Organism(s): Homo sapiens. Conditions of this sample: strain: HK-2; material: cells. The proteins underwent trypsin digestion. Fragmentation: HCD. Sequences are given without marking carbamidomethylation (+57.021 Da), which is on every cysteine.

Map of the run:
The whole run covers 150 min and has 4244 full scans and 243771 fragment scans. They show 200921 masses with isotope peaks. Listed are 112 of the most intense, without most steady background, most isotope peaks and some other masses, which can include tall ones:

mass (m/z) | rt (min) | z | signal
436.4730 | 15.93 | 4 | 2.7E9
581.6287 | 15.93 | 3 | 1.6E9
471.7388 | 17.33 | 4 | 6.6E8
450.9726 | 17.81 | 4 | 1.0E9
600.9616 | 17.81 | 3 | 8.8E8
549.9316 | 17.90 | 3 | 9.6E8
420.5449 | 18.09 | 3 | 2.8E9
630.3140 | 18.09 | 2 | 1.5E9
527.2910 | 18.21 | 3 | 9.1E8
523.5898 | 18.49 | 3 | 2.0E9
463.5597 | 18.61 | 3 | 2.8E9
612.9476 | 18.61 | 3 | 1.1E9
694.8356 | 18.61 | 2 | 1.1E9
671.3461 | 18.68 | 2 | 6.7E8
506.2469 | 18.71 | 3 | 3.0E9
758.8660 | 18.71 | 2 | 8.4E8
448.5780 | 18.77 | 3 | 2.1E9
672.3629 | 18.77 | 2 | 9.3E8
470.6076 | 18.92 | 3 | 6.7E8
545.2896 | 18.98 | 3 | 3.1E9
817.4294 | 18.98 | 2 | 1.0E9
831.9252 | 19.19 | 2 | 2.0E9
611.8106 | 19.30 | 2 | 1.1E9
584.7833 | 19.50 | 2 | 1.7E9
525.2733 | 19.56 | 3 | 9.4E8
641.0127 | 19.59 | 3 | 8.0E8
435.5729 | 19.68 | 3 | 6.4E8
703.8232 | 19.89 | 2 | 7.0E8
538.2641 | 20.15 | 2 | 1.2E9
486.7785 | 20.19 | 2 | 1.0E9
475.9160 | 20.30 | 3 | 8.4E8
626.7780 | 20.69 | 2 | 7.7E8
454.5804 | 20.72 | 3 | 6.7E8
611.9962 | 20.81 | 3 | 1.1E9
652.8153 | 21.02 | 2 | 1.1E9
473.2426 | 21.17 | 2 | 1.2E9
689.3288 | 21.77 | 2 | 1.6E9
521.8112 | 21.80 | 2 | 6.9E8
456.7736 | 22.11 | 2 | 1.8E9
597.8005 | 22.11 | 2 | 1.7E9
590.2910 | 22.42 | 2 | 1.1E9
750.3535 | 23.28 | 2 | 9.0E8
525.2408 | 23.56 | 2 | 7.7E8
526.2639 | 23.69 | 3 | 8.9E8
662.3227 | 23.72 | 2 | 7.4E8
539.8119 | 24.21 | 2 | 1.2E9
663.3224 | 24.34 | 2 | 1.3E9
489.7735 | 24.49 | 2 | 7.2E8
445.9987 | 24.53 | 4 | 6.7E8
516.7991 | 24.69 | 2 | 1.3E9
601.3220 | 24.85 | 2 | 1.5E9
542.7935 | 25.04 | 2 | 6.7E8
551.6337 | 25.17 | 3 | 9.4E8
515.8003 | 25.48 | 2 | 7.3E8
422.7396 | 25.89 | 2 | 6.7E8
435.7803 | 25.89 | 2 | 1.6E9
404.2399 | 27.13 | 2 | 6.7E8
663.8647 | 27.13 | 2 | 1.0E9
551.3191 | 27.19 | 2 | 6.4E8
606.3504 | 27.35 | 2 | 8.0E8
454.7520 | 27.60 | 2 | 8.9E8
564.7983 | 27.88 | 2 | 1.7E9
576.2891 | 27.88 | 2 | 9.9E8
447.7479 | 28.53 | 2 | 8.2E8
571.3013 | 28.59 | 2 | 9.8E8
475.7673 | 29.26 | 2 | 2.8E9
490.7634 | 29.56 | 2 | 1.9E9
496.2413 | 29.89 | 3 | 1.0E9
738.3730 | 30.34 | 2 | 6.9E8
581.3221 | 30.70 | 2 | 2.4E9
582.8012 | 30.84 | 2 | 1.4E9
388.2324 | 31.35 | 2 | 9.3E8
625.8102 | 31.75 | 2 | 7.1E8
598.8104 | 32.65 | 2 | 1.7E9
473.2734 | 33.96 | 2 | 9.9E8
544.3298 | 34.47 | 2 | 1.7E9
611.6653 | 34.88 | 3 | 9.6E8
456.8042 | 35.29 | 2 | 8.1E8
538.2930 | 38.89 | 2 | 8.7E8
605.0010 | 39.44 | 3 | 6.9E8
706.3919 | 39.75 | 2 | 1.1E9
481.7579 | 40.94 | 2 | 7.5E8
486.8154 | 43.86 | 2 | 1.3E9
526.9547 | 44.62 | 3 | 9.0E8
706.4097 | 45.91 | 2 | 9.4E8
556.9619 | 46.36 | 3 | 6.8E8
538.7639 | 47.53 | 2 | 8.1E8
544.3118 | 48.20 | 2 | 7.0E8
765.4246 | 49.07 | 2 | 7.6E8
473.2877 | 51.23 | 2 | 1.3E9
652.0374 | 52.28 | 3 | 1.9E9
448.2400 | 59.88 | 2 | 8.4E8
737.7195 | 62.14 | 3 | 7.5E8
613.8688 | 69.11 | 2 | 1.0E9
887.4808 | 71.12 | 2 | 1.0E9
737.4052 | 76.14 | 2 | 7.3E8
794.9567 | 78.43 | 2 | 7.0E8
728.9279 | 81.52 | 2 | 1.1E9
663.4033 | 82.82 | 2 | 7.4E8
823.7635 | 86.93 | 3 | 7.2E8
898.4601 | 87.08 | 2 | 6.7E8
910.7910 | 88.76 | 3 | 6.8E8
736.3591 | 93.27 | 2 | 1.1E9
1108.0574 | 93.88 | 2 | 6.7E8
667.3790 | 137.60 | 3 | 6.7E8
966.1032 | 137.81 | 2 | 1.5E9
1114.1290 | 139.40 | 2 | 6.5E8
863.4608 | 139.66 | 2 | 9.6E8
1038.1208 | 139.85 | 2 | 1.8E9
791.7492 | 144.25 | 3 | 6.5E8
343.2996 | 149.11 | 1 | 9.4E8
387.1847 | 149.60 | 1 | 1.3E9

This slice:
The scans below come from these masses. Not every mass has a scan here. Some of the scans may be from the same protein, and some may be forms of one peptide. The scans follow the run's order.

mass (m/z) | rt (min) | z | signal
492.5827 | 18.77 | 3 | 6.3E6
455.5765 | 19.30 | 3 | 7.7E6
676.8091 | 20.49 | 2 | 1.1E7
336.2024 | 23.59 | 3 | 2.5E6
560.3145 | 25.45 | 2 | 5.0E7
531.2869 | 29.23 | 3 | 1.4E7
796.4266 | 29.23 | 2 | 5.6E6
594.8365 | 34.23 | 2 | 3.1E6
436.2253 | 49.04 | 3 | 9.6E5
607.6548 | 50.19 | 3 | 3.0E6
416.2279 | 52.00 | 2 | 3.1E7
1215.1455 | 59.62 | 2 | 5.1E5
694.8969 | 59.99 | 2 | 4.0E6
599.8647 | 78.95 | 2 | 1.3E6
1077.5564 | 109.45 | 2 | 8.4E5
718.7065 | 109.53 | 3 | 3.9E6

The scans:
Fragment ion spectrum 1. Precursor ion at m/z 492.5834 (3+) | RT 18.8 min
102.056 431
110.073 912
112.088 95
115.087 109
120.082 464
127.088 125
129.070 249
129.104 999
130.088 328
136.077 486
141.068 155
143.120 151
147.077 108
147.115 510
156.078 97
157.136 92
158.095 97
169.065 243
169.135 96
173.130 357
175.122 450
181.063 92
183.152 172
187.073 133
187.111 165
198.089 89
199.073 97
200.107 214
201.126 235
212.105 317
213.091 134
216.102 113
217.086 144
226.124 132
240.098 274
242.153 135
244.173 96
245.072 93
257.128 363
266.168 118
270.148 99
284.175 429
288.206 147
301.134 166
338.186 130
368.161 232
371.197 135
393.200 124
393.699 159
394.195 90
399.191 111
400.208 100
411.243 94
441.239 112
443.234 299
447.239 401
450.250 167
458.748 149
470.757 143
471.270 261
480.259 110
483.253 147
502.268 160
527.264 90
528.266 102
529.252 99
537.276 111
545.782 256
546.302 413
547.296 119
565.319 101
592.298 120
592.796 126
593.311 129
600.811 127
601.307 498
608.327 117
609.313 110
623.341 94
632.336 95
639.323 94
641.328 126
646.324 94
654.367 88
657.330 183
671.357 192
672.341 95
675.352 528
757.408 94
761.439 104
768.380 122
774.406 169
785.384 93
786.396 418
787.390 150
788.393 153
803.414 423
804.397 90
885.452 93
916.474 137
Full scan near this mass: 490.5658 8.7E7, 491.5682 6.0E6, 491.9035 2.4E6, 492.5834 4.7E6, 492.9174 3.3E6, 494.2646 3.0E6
Peak annotations: 129.104: y1-H2O, 110.073: imm. H, 675.352: y5, 147.115: y1, 601.307: y10-NH3^2, 136.077: imm. Y, 102.056: a1, 284.175: y2, 803.414: y6, 786.396: y6-NH3, 546.302: y4, 447.239: y3, 257.128: internal GAQ, 130.088: y1-NH3, 240.098: b3-H2O, 545.782: y9^2, 169.065: b2-H2O, 368.161: b4-H2O, 657.330: y5-H2O, 502.268: y8^2, 393.699: y6-NH3^2, 458.748: y7^2, 916.474: y7, 371.197: internal LQE, 187.073: b2, 600.811: y10-H2O^2, 393.200: y6-H2O^2, 537.276: y9-NH3^2, 785.384: y6-H2O
Suggested sequence: EGAQSSLQEVYHK (0.99)

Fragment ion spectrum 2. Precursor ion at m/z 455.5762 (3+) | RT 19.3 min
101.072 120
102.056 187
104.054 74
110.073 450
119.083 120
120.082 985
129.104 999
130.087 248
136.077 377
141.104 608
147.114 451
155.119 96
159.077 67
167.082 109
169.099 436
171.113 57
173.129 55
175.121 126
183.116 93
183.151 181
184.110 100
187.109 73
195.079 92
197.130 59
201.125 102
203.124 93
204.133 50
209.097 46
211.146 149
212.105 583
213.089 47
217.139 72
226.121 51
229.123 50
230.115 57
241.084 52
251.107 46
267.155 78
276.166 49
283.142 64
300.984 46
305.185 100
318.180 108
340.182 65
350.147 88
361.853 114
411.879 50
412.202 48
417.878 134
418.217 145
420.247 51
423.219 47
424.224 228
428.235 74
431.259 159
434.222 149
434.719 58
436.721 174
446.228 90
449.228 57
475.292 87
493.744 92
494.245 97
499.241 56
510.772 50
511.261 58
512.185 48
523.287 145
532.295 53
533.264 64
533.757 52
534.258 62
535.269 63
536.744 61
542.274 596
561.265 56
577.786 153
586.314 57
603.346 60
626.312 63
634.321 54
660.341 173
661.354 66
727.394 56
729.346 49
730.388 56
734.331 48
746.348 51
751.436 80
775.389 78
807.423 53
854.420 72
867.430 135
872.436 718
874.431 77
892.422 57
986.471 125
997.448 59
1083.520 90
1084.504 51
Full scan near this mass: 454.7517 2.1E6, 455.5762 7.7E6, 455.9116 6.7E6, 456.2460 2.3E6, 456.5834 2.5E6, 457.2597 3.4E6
Peak annotations: 129.104: y1-H2O, 872.436: y8, 542.274: y10^2, 147.114: y1, 110.073: imm. H, 136.077: imm. Y, 130.087: y1-NH3, 424.224: y4, 183.151: a2, 436.721: y8^2, 660.341: y6, 577.786: y11^2, 211.146: b2, 523.287: y5, 417.878: y12^3, 986.471: y9, 494.245: y9^2 13C, 493.744: y9^2, 1083.520: y10, 350.147: internal PDH, 775.389: y7, 854.420: y8-H2O, 283.142: internal APN, 533.264: y10-H2O^2, 626.312: y12^2, 534.258: y10-NH3^2 13C, 533.757: y10-NH3^2
Suggested sequence: LPAPNPDHVGGYK (0.99)

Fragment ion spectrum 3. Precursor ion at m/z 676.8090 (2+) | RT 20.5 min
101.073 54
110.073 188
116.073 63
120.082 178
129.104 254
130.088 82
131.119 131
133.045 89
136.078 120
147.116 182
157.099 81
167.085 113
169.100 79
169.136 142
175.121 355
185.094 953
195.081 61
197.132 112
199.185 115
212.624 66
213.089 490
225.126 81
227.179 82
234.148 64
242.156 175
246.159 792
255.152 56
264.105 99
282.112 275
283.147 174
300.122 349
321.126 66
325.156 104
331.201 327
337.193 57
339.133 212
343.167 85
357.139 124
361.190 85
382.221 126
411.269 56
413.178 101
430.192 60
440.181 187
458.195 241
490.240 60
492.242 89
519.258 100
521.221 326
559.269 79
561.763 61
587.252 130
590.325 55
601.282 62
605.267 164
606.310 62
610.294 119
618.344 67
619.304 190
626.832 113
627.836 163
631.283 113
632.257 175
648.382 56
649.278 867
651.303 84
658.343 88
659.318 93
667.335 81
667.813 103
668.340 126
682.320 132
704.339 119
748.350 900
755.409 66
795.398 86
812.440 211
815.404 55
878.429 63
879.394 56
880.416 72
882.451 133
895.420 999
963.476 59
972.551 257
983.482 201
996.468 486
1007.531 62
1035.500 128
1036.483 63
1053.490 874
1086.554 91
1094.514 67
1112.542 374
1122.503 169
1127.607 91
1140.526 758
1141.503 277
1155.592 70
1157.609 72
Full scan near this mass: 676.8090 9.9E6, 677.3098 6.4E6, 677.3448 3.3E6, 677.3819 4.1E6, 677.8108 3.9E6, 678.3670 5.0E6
Peak annotations: 895.420: y7, 185.094: a2, 748.350: y6, 1053.490: y9, 649.278: y5, 246.159: y2, 1140.526: y10, 213.089: b2, 996.468: y8, 175.121: y1, 300.122: b3, 521.221: y4, 282.112: b3-H2O, 458.195: b5, 339.133: b4-H2O, 440.181: b5-H2O, 120.082: imm. F, 632.257: y5-NH3, 1122.503: y10-H2O, 605.267: b6, 587.252: b6-H2O, 704.339: b7, 610.294: y11-H2O^2, 133.045: imm. C(cam), 361.190: y3, 343.167: internal PSGT, 195.081: b2-H2O, 561.763: y10-H2O^2, 101.073: imm. Q
Suggested sequence: DPSGTFVQCDAR (0.99)

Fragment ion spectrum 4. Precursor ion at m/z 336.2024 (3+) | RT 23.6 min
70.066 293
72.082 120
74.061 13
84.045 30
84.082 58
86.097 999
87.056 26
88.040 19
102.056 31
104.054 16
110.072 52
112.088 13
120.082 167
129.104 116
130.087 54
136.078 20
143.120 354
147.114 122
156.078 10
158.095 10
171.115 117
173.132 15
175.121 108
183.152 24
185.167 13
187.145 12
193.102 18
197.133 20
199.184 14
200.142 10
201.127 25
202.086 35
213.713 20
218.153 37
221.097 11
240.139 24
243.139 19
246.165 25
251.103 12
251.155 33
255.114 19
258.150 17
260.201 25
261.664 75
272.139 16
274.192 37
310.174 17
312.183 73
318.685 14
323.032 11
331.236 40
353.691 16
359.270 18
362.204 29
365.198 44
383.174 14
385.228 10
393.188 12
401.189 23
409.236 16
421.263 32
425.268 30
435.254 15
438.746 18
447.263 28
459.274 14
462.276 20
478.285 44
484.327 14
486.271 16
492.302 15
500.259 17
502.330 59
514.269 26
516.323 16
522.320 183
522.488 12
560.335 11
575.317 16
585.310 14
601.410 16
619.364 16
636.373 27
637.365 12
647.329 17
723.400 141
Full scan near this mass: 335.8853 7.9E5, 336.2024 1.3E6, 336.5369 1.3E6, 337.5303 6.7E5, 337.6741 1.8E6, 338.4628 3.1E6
Peak annotations: 86.097: imm. L/I, 143.120: a2, 70.066: imm. P, 522.320: y4, 723.400: y6, 171.115: b2, 175.121: y1, 261.664: y4^2, 312.183: y2, 110.072: imm. H, 202.086: internal SN, 251.155: internal LH, 425.268: y3, 362.204: y6^2, 447.263: y8^2, 636.373: y5, 87.056: imm. N, 201.127: internal IS, 240.139: internal GIS-H2O, 438.746: y8-NH3^2, 310.174: y5-NH3^2, 258.150: internal GIS, 353.691: y6-NH3^2, 173.132: internal IS-CO, 318.685: y5^2, 112.088: imm. R-NH3, 158.095: y1-NH3
Suggested sequence: IGISNPLHR (0.99)

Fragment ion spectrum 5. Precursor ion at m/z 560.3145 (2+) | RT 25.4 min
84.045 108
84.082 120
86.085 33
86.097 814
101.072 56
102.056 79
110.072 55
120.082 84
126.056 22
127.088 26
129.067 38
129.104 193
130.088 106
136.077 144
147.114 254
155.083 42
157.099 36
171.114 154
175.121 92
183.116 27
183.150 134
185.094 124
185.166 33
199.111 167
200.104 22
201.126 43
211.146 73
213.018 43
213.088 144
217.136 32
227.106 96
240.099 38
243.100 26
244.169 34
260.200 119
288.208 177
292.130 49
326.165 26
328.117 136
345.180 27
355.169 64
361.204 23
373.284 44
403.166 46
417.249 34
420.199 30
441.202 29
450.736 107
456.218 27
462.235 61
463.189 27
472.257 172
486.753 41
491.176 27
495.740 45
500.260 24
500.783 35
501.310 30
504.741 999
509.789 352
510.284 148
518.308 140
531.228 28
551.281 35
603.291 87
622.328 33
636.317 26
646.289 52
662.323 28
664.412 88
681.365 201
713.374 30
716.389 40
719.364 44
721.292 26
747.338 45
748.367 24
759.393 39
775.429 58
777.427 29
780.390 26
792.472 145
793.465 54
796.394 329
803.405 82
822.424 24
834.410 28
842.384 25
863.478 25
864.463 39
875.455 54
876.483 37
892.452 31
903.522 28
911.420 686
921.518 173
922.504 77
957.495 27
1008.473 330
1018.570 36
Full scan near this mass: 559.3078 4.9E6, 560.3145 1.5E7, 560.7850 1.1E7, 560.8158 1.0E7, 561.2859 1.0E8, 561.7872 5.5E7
Peak annotations: 86.097: imm. L/I, 509.789: y8^2, 147.114: y1, 129.104: y1-H2O, 921.518: y7, 199.111: b2, 171.114: a2, 792.472: y6, 136.077: imm. Y, 518.308: internal YQIL, 84.082: imm. K-NH3, 260.200: y2, 84.045: imm. E-H2O, 130.088: y1-NH3, 664.412: y5, 102.056: imm. E, 355.169: internal PEQ, 101.072: imm. Q, 646.289: internal PEQYQ, 747.338: b6, 373.284: y3, 1018.570: y8, 500.783: y8-H2O^2, 456.218: b4
Suggested sequence: TPEQYQILK (0.99)

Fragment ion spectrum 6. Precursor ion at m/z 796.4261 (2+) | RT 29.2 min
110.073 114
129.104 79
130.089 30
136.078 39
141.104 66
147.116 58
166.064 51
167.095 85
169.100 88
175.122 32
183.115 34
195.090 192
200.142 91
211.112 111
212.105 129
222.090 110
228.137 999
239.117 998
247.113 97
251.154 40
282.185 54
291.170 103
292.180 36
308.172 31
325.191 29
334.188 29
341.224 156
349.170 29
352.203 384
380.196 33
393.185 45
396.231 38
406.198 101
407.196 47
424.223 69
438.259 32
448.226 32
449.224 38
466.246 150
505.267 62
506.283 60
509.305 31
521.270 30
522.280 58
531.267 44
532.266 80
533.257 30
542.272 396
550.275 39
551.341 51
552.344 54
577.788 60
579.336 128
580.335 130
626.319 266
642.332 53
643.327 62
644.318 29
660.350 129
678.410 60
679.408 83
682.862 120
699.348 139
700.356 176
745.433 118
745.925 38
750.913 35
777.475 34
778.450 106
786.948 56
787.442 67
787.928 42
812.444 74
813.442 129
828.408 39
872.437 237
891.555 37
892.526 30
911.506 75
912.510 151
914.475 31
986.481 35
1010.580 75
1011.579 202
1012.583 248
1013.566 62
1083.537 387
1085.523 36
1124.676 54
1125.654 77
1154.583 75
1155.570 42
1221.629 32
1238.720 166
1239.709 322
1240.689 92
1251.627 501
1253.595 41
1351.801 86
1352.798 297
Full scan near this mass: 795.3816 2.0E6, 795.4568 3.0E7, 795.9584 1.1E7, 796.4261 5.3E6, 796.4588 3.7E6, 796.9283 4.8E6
Against scan 2, the neutral mass is about 227.13 Da heavier. Shared peaks include that scan's y4, y6, y8, y9, y10, y10^2, y11^2 and y12^2.
Peak annotations: 228.137: b2, 1251.627: y12, 542.272: y10^2, 1083.537: y10, 626.319: y12^2, 872.437: y8, 341.224: b3, 660.350: y6, 682.862: y13^2, 110.073: imm. H, 211.112: b2-NH3, 200.142: a2, 129.104: y1-H2O, 1154.583: y11, 424.223: y4, 643.327: y6-NH3, 577.788: y11^2, 147.116: y1, 282.185: internal LPA, 407.196: y4-NH3, 136.078: imm. Y, 396.231: internal NLPA, 986.481: y9, 380.196: internal PAPN, 914.475: b9-H2O, 130.089: y1-NH3, 325.191: internal NLP
Suggested sequence: INLPAPNPDHVGGYK (0.99)

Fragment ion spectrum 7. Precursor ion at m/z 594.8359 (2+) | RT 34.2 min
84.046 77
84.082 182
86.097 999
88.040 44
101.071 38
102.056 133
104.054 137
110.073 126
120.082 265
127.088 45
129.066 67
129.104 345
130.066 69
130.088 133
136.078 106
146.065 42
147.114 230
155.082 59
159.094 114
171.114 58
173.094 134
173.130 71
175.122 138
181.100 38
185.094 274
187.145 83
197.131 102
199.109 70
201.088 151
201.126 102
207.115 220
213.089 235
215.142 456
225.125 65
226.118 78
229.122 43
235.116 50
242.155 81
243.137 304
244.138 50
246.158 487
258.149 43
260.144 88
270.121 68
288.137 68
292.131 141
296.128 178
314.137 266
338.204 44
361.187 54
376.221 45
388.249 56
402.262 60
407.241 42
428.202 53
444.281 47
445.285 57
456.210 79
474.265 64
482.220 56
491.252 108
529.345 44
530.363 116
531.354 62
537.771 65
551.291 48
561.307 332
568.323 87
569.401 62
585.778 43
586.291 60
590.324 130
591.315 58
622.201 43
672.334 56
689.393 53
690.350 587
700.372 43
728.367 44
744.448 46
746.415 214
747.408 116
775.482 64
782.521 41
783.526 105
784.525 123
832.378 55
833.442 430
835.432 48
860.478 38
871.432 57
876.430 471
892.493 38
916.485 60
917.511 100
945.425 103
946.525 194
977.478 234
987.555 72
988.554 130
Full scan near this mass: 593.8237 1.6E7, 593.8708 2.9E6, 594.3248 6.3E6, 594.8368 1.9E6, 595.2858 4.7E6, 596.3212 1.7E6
Peak annotations: 86.097: imm. L/I, 215.142: a2, 833.442: y8, 129.104: y1-H2O, 243.137: b2, 147.114: y1, 746.415: y7, 946.525: y9, 84.082: imm. K-NH3, 102.056: a1, 130.088: y1-NH3, 590.324: y5, 491.252: y4, 84.046: imm. E-H2O, 225.125: b2-H2O, 689.393: y6, 376.221: y3, 88.040: imm. D, 258.149: internal LSG, 101.071: imm. Q
Suggested sequence: ELLSGVVDQTK (0.99)

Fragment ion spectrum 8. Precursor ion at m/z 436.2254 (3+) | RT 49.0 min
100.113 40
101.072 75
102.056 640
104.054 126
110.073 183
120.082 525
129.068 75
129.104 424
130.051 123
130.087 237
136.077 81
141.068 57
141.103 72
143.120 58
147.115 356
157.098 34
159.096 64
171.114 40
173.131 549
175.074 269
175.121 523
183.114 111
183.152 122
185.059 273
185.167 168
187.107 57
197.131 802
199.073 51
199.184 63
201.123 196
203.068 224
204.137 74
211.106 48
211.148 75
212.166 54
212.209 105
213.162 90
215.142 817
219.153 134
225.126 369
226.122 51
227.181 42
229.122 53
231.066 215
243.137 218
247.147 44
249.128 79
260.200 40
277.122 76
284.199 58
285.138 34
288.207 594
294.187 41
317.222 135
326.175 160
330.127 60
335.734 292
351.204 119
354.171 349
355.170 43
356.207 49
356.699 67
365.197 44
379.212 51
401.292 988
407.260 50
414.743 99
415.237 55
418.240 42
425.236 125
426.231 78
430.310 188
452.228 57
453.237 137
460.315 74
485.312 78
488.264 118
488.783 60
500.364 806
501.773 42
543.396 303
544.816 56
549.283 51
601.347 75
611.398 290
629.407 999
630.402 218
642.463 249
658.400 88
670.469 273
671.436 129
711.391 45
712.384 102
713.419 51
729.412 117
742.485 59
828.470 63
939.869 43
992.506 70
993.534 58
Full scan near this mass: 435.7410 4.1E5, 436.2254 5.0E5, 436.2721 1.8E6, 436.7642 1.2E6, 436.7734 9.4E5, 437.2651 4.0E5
Peak annotations: 102.056: imm. E, 120.082: imm. F, 129.104: y1-H2O, 147.115: y1, 185.059: b2-H2O, 175.074: a2, 130.087: y1-NH3, 203.068: b2, 110.073: imm. H, 351.204: y3, 488.264: y4, 729.412: y6, 712.384: y6-NH3, 414.743: y7^2, 101.072: imm. Q, 601.347: y5, 204.137: y2, 356.699: y6-NH3^2, 828.470: y7, 187.107: y2-NH3
Suggested sequence: DSEFVQLHFGK (0.99)

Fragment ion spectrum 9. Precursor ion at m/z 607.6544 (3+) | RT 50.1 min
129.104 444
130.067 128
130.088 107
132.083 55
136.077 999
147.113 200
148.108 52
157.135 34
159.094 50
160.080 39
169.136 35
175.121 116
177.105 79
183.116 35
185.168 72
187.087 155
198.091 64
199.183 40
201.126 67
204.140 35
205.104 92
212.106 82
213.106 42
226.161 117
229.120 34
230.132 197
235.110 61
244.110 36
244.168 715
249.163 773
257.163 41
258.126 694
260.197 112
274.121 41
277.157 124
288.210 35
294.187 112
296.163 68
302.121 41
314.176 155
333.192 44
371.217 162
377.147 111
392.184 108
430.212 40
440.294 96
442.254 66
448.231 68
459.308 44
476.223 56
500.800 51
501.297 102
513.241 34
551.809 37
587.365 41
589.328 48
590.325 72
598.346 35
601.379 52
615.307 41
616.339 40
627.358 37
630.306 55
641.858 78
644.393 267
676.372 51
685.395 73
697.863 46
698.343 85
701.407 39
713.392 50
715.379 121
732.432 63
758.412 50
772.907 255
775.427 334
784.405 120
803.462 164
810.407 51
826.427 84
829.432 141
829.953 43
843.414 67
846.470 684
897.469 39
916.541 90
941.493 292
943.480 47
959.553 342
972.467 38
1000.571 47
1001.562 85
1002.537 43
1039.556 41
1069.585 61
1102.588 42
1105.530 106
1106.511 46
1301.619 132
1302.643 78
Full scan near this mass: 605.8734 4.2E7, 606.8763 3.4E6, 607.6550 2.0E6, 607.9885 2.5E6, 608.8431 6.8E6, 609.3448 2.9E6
Peak annotations: 136.077: imm. Y, 249.163: a2, 244.168: y2, 129.104: y1-H2O, 941.493: y9, 772.907: y15^2, 147.113: y1, 829.432: y16^2, 277.157: b2, 715.379: y14^2, 294.187: internal PVP, 377.147: internal DFGG, 392.184: b3, 130.088: y1-NH3, 440.294: y4, 826.427: y8-H2O, 641.858: y13^2, 1069.585: y10, 713.392: y7
Suggested sequence: YIDFGGVKPMGSEPVPK (0.99)

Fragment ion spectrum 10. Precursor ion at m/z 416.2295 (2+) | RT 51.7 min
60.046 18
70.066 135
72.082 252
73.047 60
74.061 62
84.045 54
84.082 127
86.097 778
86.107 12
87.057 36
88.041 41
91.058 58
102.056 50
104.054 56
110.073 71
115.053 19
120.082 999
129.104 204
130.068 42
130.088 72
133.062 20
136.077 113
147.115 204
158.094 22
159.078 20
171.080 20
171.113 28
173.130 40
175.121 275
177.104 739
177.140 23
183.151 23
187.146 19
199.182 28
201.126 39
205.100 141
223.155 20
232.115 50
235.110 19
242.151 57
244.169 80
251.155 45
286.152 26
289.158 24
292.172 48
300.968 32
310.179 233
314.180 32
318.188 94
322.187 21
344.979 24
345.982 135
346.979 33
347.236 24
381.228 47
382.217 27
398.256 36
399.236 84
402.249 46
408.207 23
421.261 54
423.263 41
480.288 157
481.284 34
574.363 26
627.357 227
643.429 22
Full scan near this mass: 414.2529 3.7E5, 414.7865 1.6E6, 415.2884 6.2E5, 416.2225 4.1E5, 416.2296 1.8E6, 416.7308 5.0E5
Peak annotations: 120.082: imm. F, 86.097: imm. L/I, 177.104: a2, 310.179: y2, 627.357: y5, 129.104: y1-H2O, 147.115: y1, 480.288: y4, 205.100: b2, 84.082: imm. K-NH3, 136.077: imm. Y, 130.088: y1-NH3, 423.263: y3, 314.180: y5^2, 171.113: internal GI
Suggested sequence: GFFGIYK (0.98)

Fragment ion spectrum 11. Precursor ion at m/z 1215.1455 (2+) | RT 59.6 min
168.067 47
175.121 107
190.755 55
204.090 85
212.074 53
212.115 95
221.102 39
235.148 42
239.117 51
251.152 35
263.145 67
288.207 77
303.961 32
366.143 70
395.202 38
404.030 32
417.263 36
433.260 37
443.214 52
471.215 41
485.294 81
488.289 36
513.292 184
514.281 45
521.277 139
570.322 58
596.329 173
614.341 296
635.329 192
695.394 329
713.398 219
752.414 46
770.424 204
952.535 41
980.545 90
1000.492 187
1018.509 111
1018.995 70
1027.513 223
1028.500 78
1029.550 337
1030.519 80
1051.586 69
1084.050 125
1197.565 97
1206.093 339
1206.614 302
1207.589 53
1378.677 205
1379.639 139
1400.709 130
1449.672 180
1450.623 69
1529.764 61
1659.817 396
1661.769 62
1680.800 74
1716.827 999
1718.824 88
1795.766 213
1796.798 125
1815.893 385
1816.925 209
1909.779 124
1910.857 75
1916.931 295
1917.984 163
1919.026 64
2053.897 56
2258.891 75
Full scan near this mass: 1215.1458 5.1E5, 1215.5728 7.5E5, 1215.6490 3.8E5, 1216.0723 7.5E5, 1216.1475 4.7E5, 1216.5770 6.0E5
Peak annotations: 1716.827: y17, 1659.817: y16, 1815.893: y18, 1206.093: precursor-H2O^2, 1029.550: y10, 695.394: b6-H2O, 1206.614: precursor-NH3^2, 614.341: b5, 1916.931: y19, 1027.513: y20^2, 713.398: b6, 1378.677: y13, 770.424: b7, 1449.672: y14, 596.329: b5-H2O, 1400.709: b13, 1084.050: y21^2, 1018.509: y20-H2O^2, 175.121: y1, 1197.565: y12-H2O, 980.545: b9, 288.207: y2, 1018.995: y20-NH3^2, 1051.586: b10, 752.414: b7-H2O, 235.148: a2, 471.215: internal PSASQ, 395.202: internal HTVG, 488.289: y4
Suggested sequence: YVIHTVGPIAYGEPSASQAAELR (0.99)

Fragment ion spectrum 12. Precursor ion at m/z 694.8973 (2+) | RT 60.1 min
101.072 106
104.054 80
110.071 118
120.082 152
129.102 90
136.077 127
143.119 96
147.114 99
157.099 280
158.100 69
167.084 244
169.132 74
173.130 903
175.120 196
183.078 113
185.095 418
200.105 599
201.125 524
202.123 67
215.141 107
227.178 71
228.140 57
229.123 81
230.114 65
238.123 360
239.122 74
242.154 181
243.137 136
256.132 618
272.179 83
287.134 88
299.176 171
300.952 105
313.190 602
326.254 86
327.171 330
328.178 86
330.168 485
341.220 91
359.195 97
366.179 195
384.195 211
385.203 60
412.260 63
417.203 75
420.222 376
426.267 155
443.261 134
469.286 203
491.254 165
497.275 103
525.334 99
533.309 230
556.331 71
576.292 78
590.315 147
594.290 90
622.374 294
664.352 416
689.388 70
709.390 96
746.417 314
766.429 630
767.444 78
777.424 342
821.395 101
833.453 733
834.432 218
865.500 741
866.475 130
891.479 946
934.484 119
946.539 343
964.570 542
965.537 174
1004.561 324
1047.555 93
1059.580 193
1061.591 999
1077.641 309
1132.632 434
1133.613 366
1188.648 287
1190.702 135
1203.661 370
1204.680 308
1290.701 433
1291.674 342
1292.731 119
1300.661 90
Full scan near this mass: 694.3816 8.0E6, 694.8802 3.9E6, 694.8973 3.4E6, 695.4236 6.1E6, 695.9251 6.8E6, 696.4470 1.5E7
Against scan 7, this peptide measures about 200.12 Da heavier. Shared peaks include that scan's y1, y4, y5, y6, y7, y8 and y9. Shifted by that mass: scan 7's b2 to 443.261 (b4 here).
Peak annotations: 173.130: a2, 833.453: y8, 201.125: b2, 330.168: b3, 946.539: y9, 746.417: y7, 1188.648: y11, 491.254: y4, 590.315: y5, 443.261: b4, 101.072: imm. Q, 147.114: y1, 359.195: y3-NH3, 129.102: y1-H2O, 556.331: b5, 689.388: y6
Suggested sequence: TVELLSGVVDQTK (0.99)
Apparently also in the isolation window: AQLLVVGSPGPVPR, 2+, precursor 695.42. Ions: 175.120: y1, 200.105: b2, 313.190: b3, 622.374: y6, 766.429: y8, 865.500: y9, 964.570: y10

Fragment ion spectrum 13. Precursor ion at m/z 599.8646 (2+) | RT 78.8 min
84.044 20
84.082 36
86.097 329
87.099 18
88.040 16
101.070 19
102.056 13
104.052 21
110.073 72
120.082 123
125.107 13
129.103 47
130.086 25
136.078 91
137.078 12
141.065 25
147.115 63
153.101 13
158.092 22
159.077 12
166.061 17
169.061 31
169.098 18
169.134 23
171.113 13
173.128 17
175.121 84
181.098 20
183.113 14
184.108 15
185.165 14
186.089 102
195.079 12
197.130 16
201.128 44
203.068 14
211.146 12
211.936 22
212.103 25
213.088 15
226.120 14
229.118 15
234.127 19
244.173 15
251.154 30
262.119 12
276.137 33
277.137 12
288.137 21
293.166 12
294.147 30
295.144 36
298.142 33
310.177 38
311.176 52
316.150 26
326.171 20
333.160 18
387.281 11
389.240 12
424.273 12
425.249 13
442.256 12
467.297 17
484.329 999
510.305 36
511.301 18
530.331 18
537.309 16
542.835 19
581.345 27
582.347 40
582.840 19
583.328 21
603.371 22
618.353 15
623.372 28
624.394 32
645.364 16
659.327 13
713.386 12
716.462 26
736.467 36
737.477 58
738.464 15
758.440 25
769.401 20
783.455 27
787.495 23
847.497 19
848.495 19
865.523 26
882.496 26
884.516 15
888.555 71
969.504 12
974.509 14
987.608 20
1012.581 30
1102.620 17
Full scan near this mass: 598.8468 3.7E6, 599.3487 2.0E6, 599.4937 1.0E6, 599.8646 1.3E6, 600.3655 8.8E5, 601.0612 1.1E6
Peak annotations: 86.097: imm. L/I, 888.555: y8, 147.115: y1, 311.176: b3, 129.103: y1-H2O, 84.082: imm. K-NH3, 294.147: b3-NH3, 716.462: y6, 212.103: b2, 130.086: y1-NH3, 787.495: y7, 603.371: y5, 987.608: y9, 84.044: imm. E-H2O, 542.835: y10^2, 87.099: imm. L/I 13C, 184.108: a2, 102.056: imm. E, 389.240: y3, 293.166: b3-H2O, 195.079: b2-NH3
Suggested sequence: NPVTALTLLEK (0.95)

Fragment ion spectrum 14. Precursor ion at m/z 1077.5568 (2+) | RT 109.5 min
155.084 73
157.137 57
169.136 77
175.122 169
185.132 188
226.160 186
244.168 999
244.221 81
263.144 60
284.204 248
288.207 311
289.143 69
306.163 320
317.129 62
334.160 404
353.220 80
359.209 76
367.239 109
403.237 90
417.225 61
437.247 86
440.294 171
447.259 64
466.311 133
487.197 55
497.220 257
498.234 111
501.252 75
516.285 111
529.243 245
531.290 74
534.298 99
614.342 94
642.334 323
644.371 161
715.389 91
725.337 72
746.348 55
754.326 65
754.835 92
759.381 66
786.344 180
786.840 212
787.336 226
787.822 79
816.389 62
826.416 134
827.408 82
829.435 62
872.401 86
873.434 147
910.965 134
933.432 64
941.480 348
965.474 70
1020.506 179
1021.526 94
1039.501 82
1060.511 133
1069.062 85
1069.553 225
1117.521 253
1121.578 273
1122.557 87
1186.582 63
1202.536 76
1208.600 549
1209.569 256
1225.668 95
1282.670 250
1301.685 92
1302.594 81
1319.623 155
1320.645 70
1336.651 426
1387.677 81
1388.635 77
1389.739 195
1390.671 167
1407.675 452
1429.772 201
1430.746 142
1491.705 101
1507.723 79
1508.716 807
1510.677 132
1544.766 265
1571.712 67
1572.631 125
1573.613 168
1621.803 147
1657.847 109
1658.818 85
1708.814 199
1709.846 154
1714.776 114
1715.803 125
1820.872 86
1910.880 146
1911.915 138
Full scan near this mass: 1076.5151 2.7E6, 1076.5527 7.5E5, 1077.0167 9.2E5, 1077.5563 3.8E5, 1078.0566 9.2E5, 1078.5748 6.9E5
Relative to scan 9, the neutral mass is about 333.16 Da heavier. Recurring here: that scan's y2, y4, y9, y14^2 and y16^2. Shifted by that mass: scan 9's b3 to 725.337 (b5 here).
Peak annotations: 244.168: y2, 334.160: b2, 941.480: y9, 306.163: a2, 1544.766: y15, 497.220: b3, 1282.670: y13, 1069.553: y10, 1429.772: y14, 440.294: y4, 1910.880: b17, 826.416: y8-H2O, 910.965: y17^2, 1714.776: b15, 1657.847: y16, 1225.668: y12, 715.389: y14^2, 872.401: b6, 827.408: y8-NH3, 725.337: b5, 829.435: y16^2
Suggested sequence: WFYIDFGGVKPMGSEPVPK (0.99)

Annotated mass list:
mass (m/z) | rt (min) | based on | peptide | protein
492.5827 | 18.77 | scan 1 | EGAQSSLQEVYHK | PSMA5
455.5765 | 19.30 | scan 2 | LPAPNPDHVGGYK | SLC25A13
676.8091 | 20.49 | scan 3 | DPSGTFVQCDAR | PSMA5
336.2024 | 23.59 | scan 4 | IGISNPLHR | PPFIA1 (or a close relative)
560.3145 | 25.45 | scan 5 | TPEQYQILK | FDPS
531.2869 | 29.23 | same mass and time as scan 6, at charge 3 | INLPAPNPDHVGGYK | SLC25A13
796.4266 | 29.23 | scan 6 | INLPAPNPDHVGGYK | SLC25A13
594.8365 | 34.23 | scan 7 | ELLSGVVDQTK | SLC25A13
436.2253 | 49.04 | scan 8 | DSEFVQLHFGK | SLC25A13
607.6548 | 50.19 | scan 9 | YIDFGGVKPMGSEPVPK | SLC25A13
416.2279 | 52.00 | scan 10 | GFFGIYK | SLC25A13
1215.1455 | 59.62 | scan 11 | YVIHTVGPIAYGEPSASQAAELR | MACROD1
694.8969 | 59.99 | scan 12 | TVELLSGVVDQTK | SLC25A13
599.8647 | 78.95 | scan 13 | NPVTALTLLEK | EXOC6B
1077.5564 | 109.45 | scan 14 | WFYIDFGGVKPMGSEPVPK | SLC25A13
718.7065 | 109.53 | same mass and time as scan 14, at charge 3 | WFYIDFGGVKPMGSEPVPK | SLC25A13

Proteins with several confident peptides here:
- Scans 1 and 3: 2 peptides of Proteasome subunit alpha type-5 (PSMA5, P28066). These scans cover residues 157-168 and 175-187 of its 241 residues.
- Scans 2, 6, 7, 8, 9, 10, 12 and 14: 8 peptides of Electrogenic aspartate/glutamate antiporter SLC25A13, mitochondrial (SLC25A13, Q9UJS0). These scans cover residues 57-69, 130-140, 478-484, 606-624 and 627-641 of its 675 residues.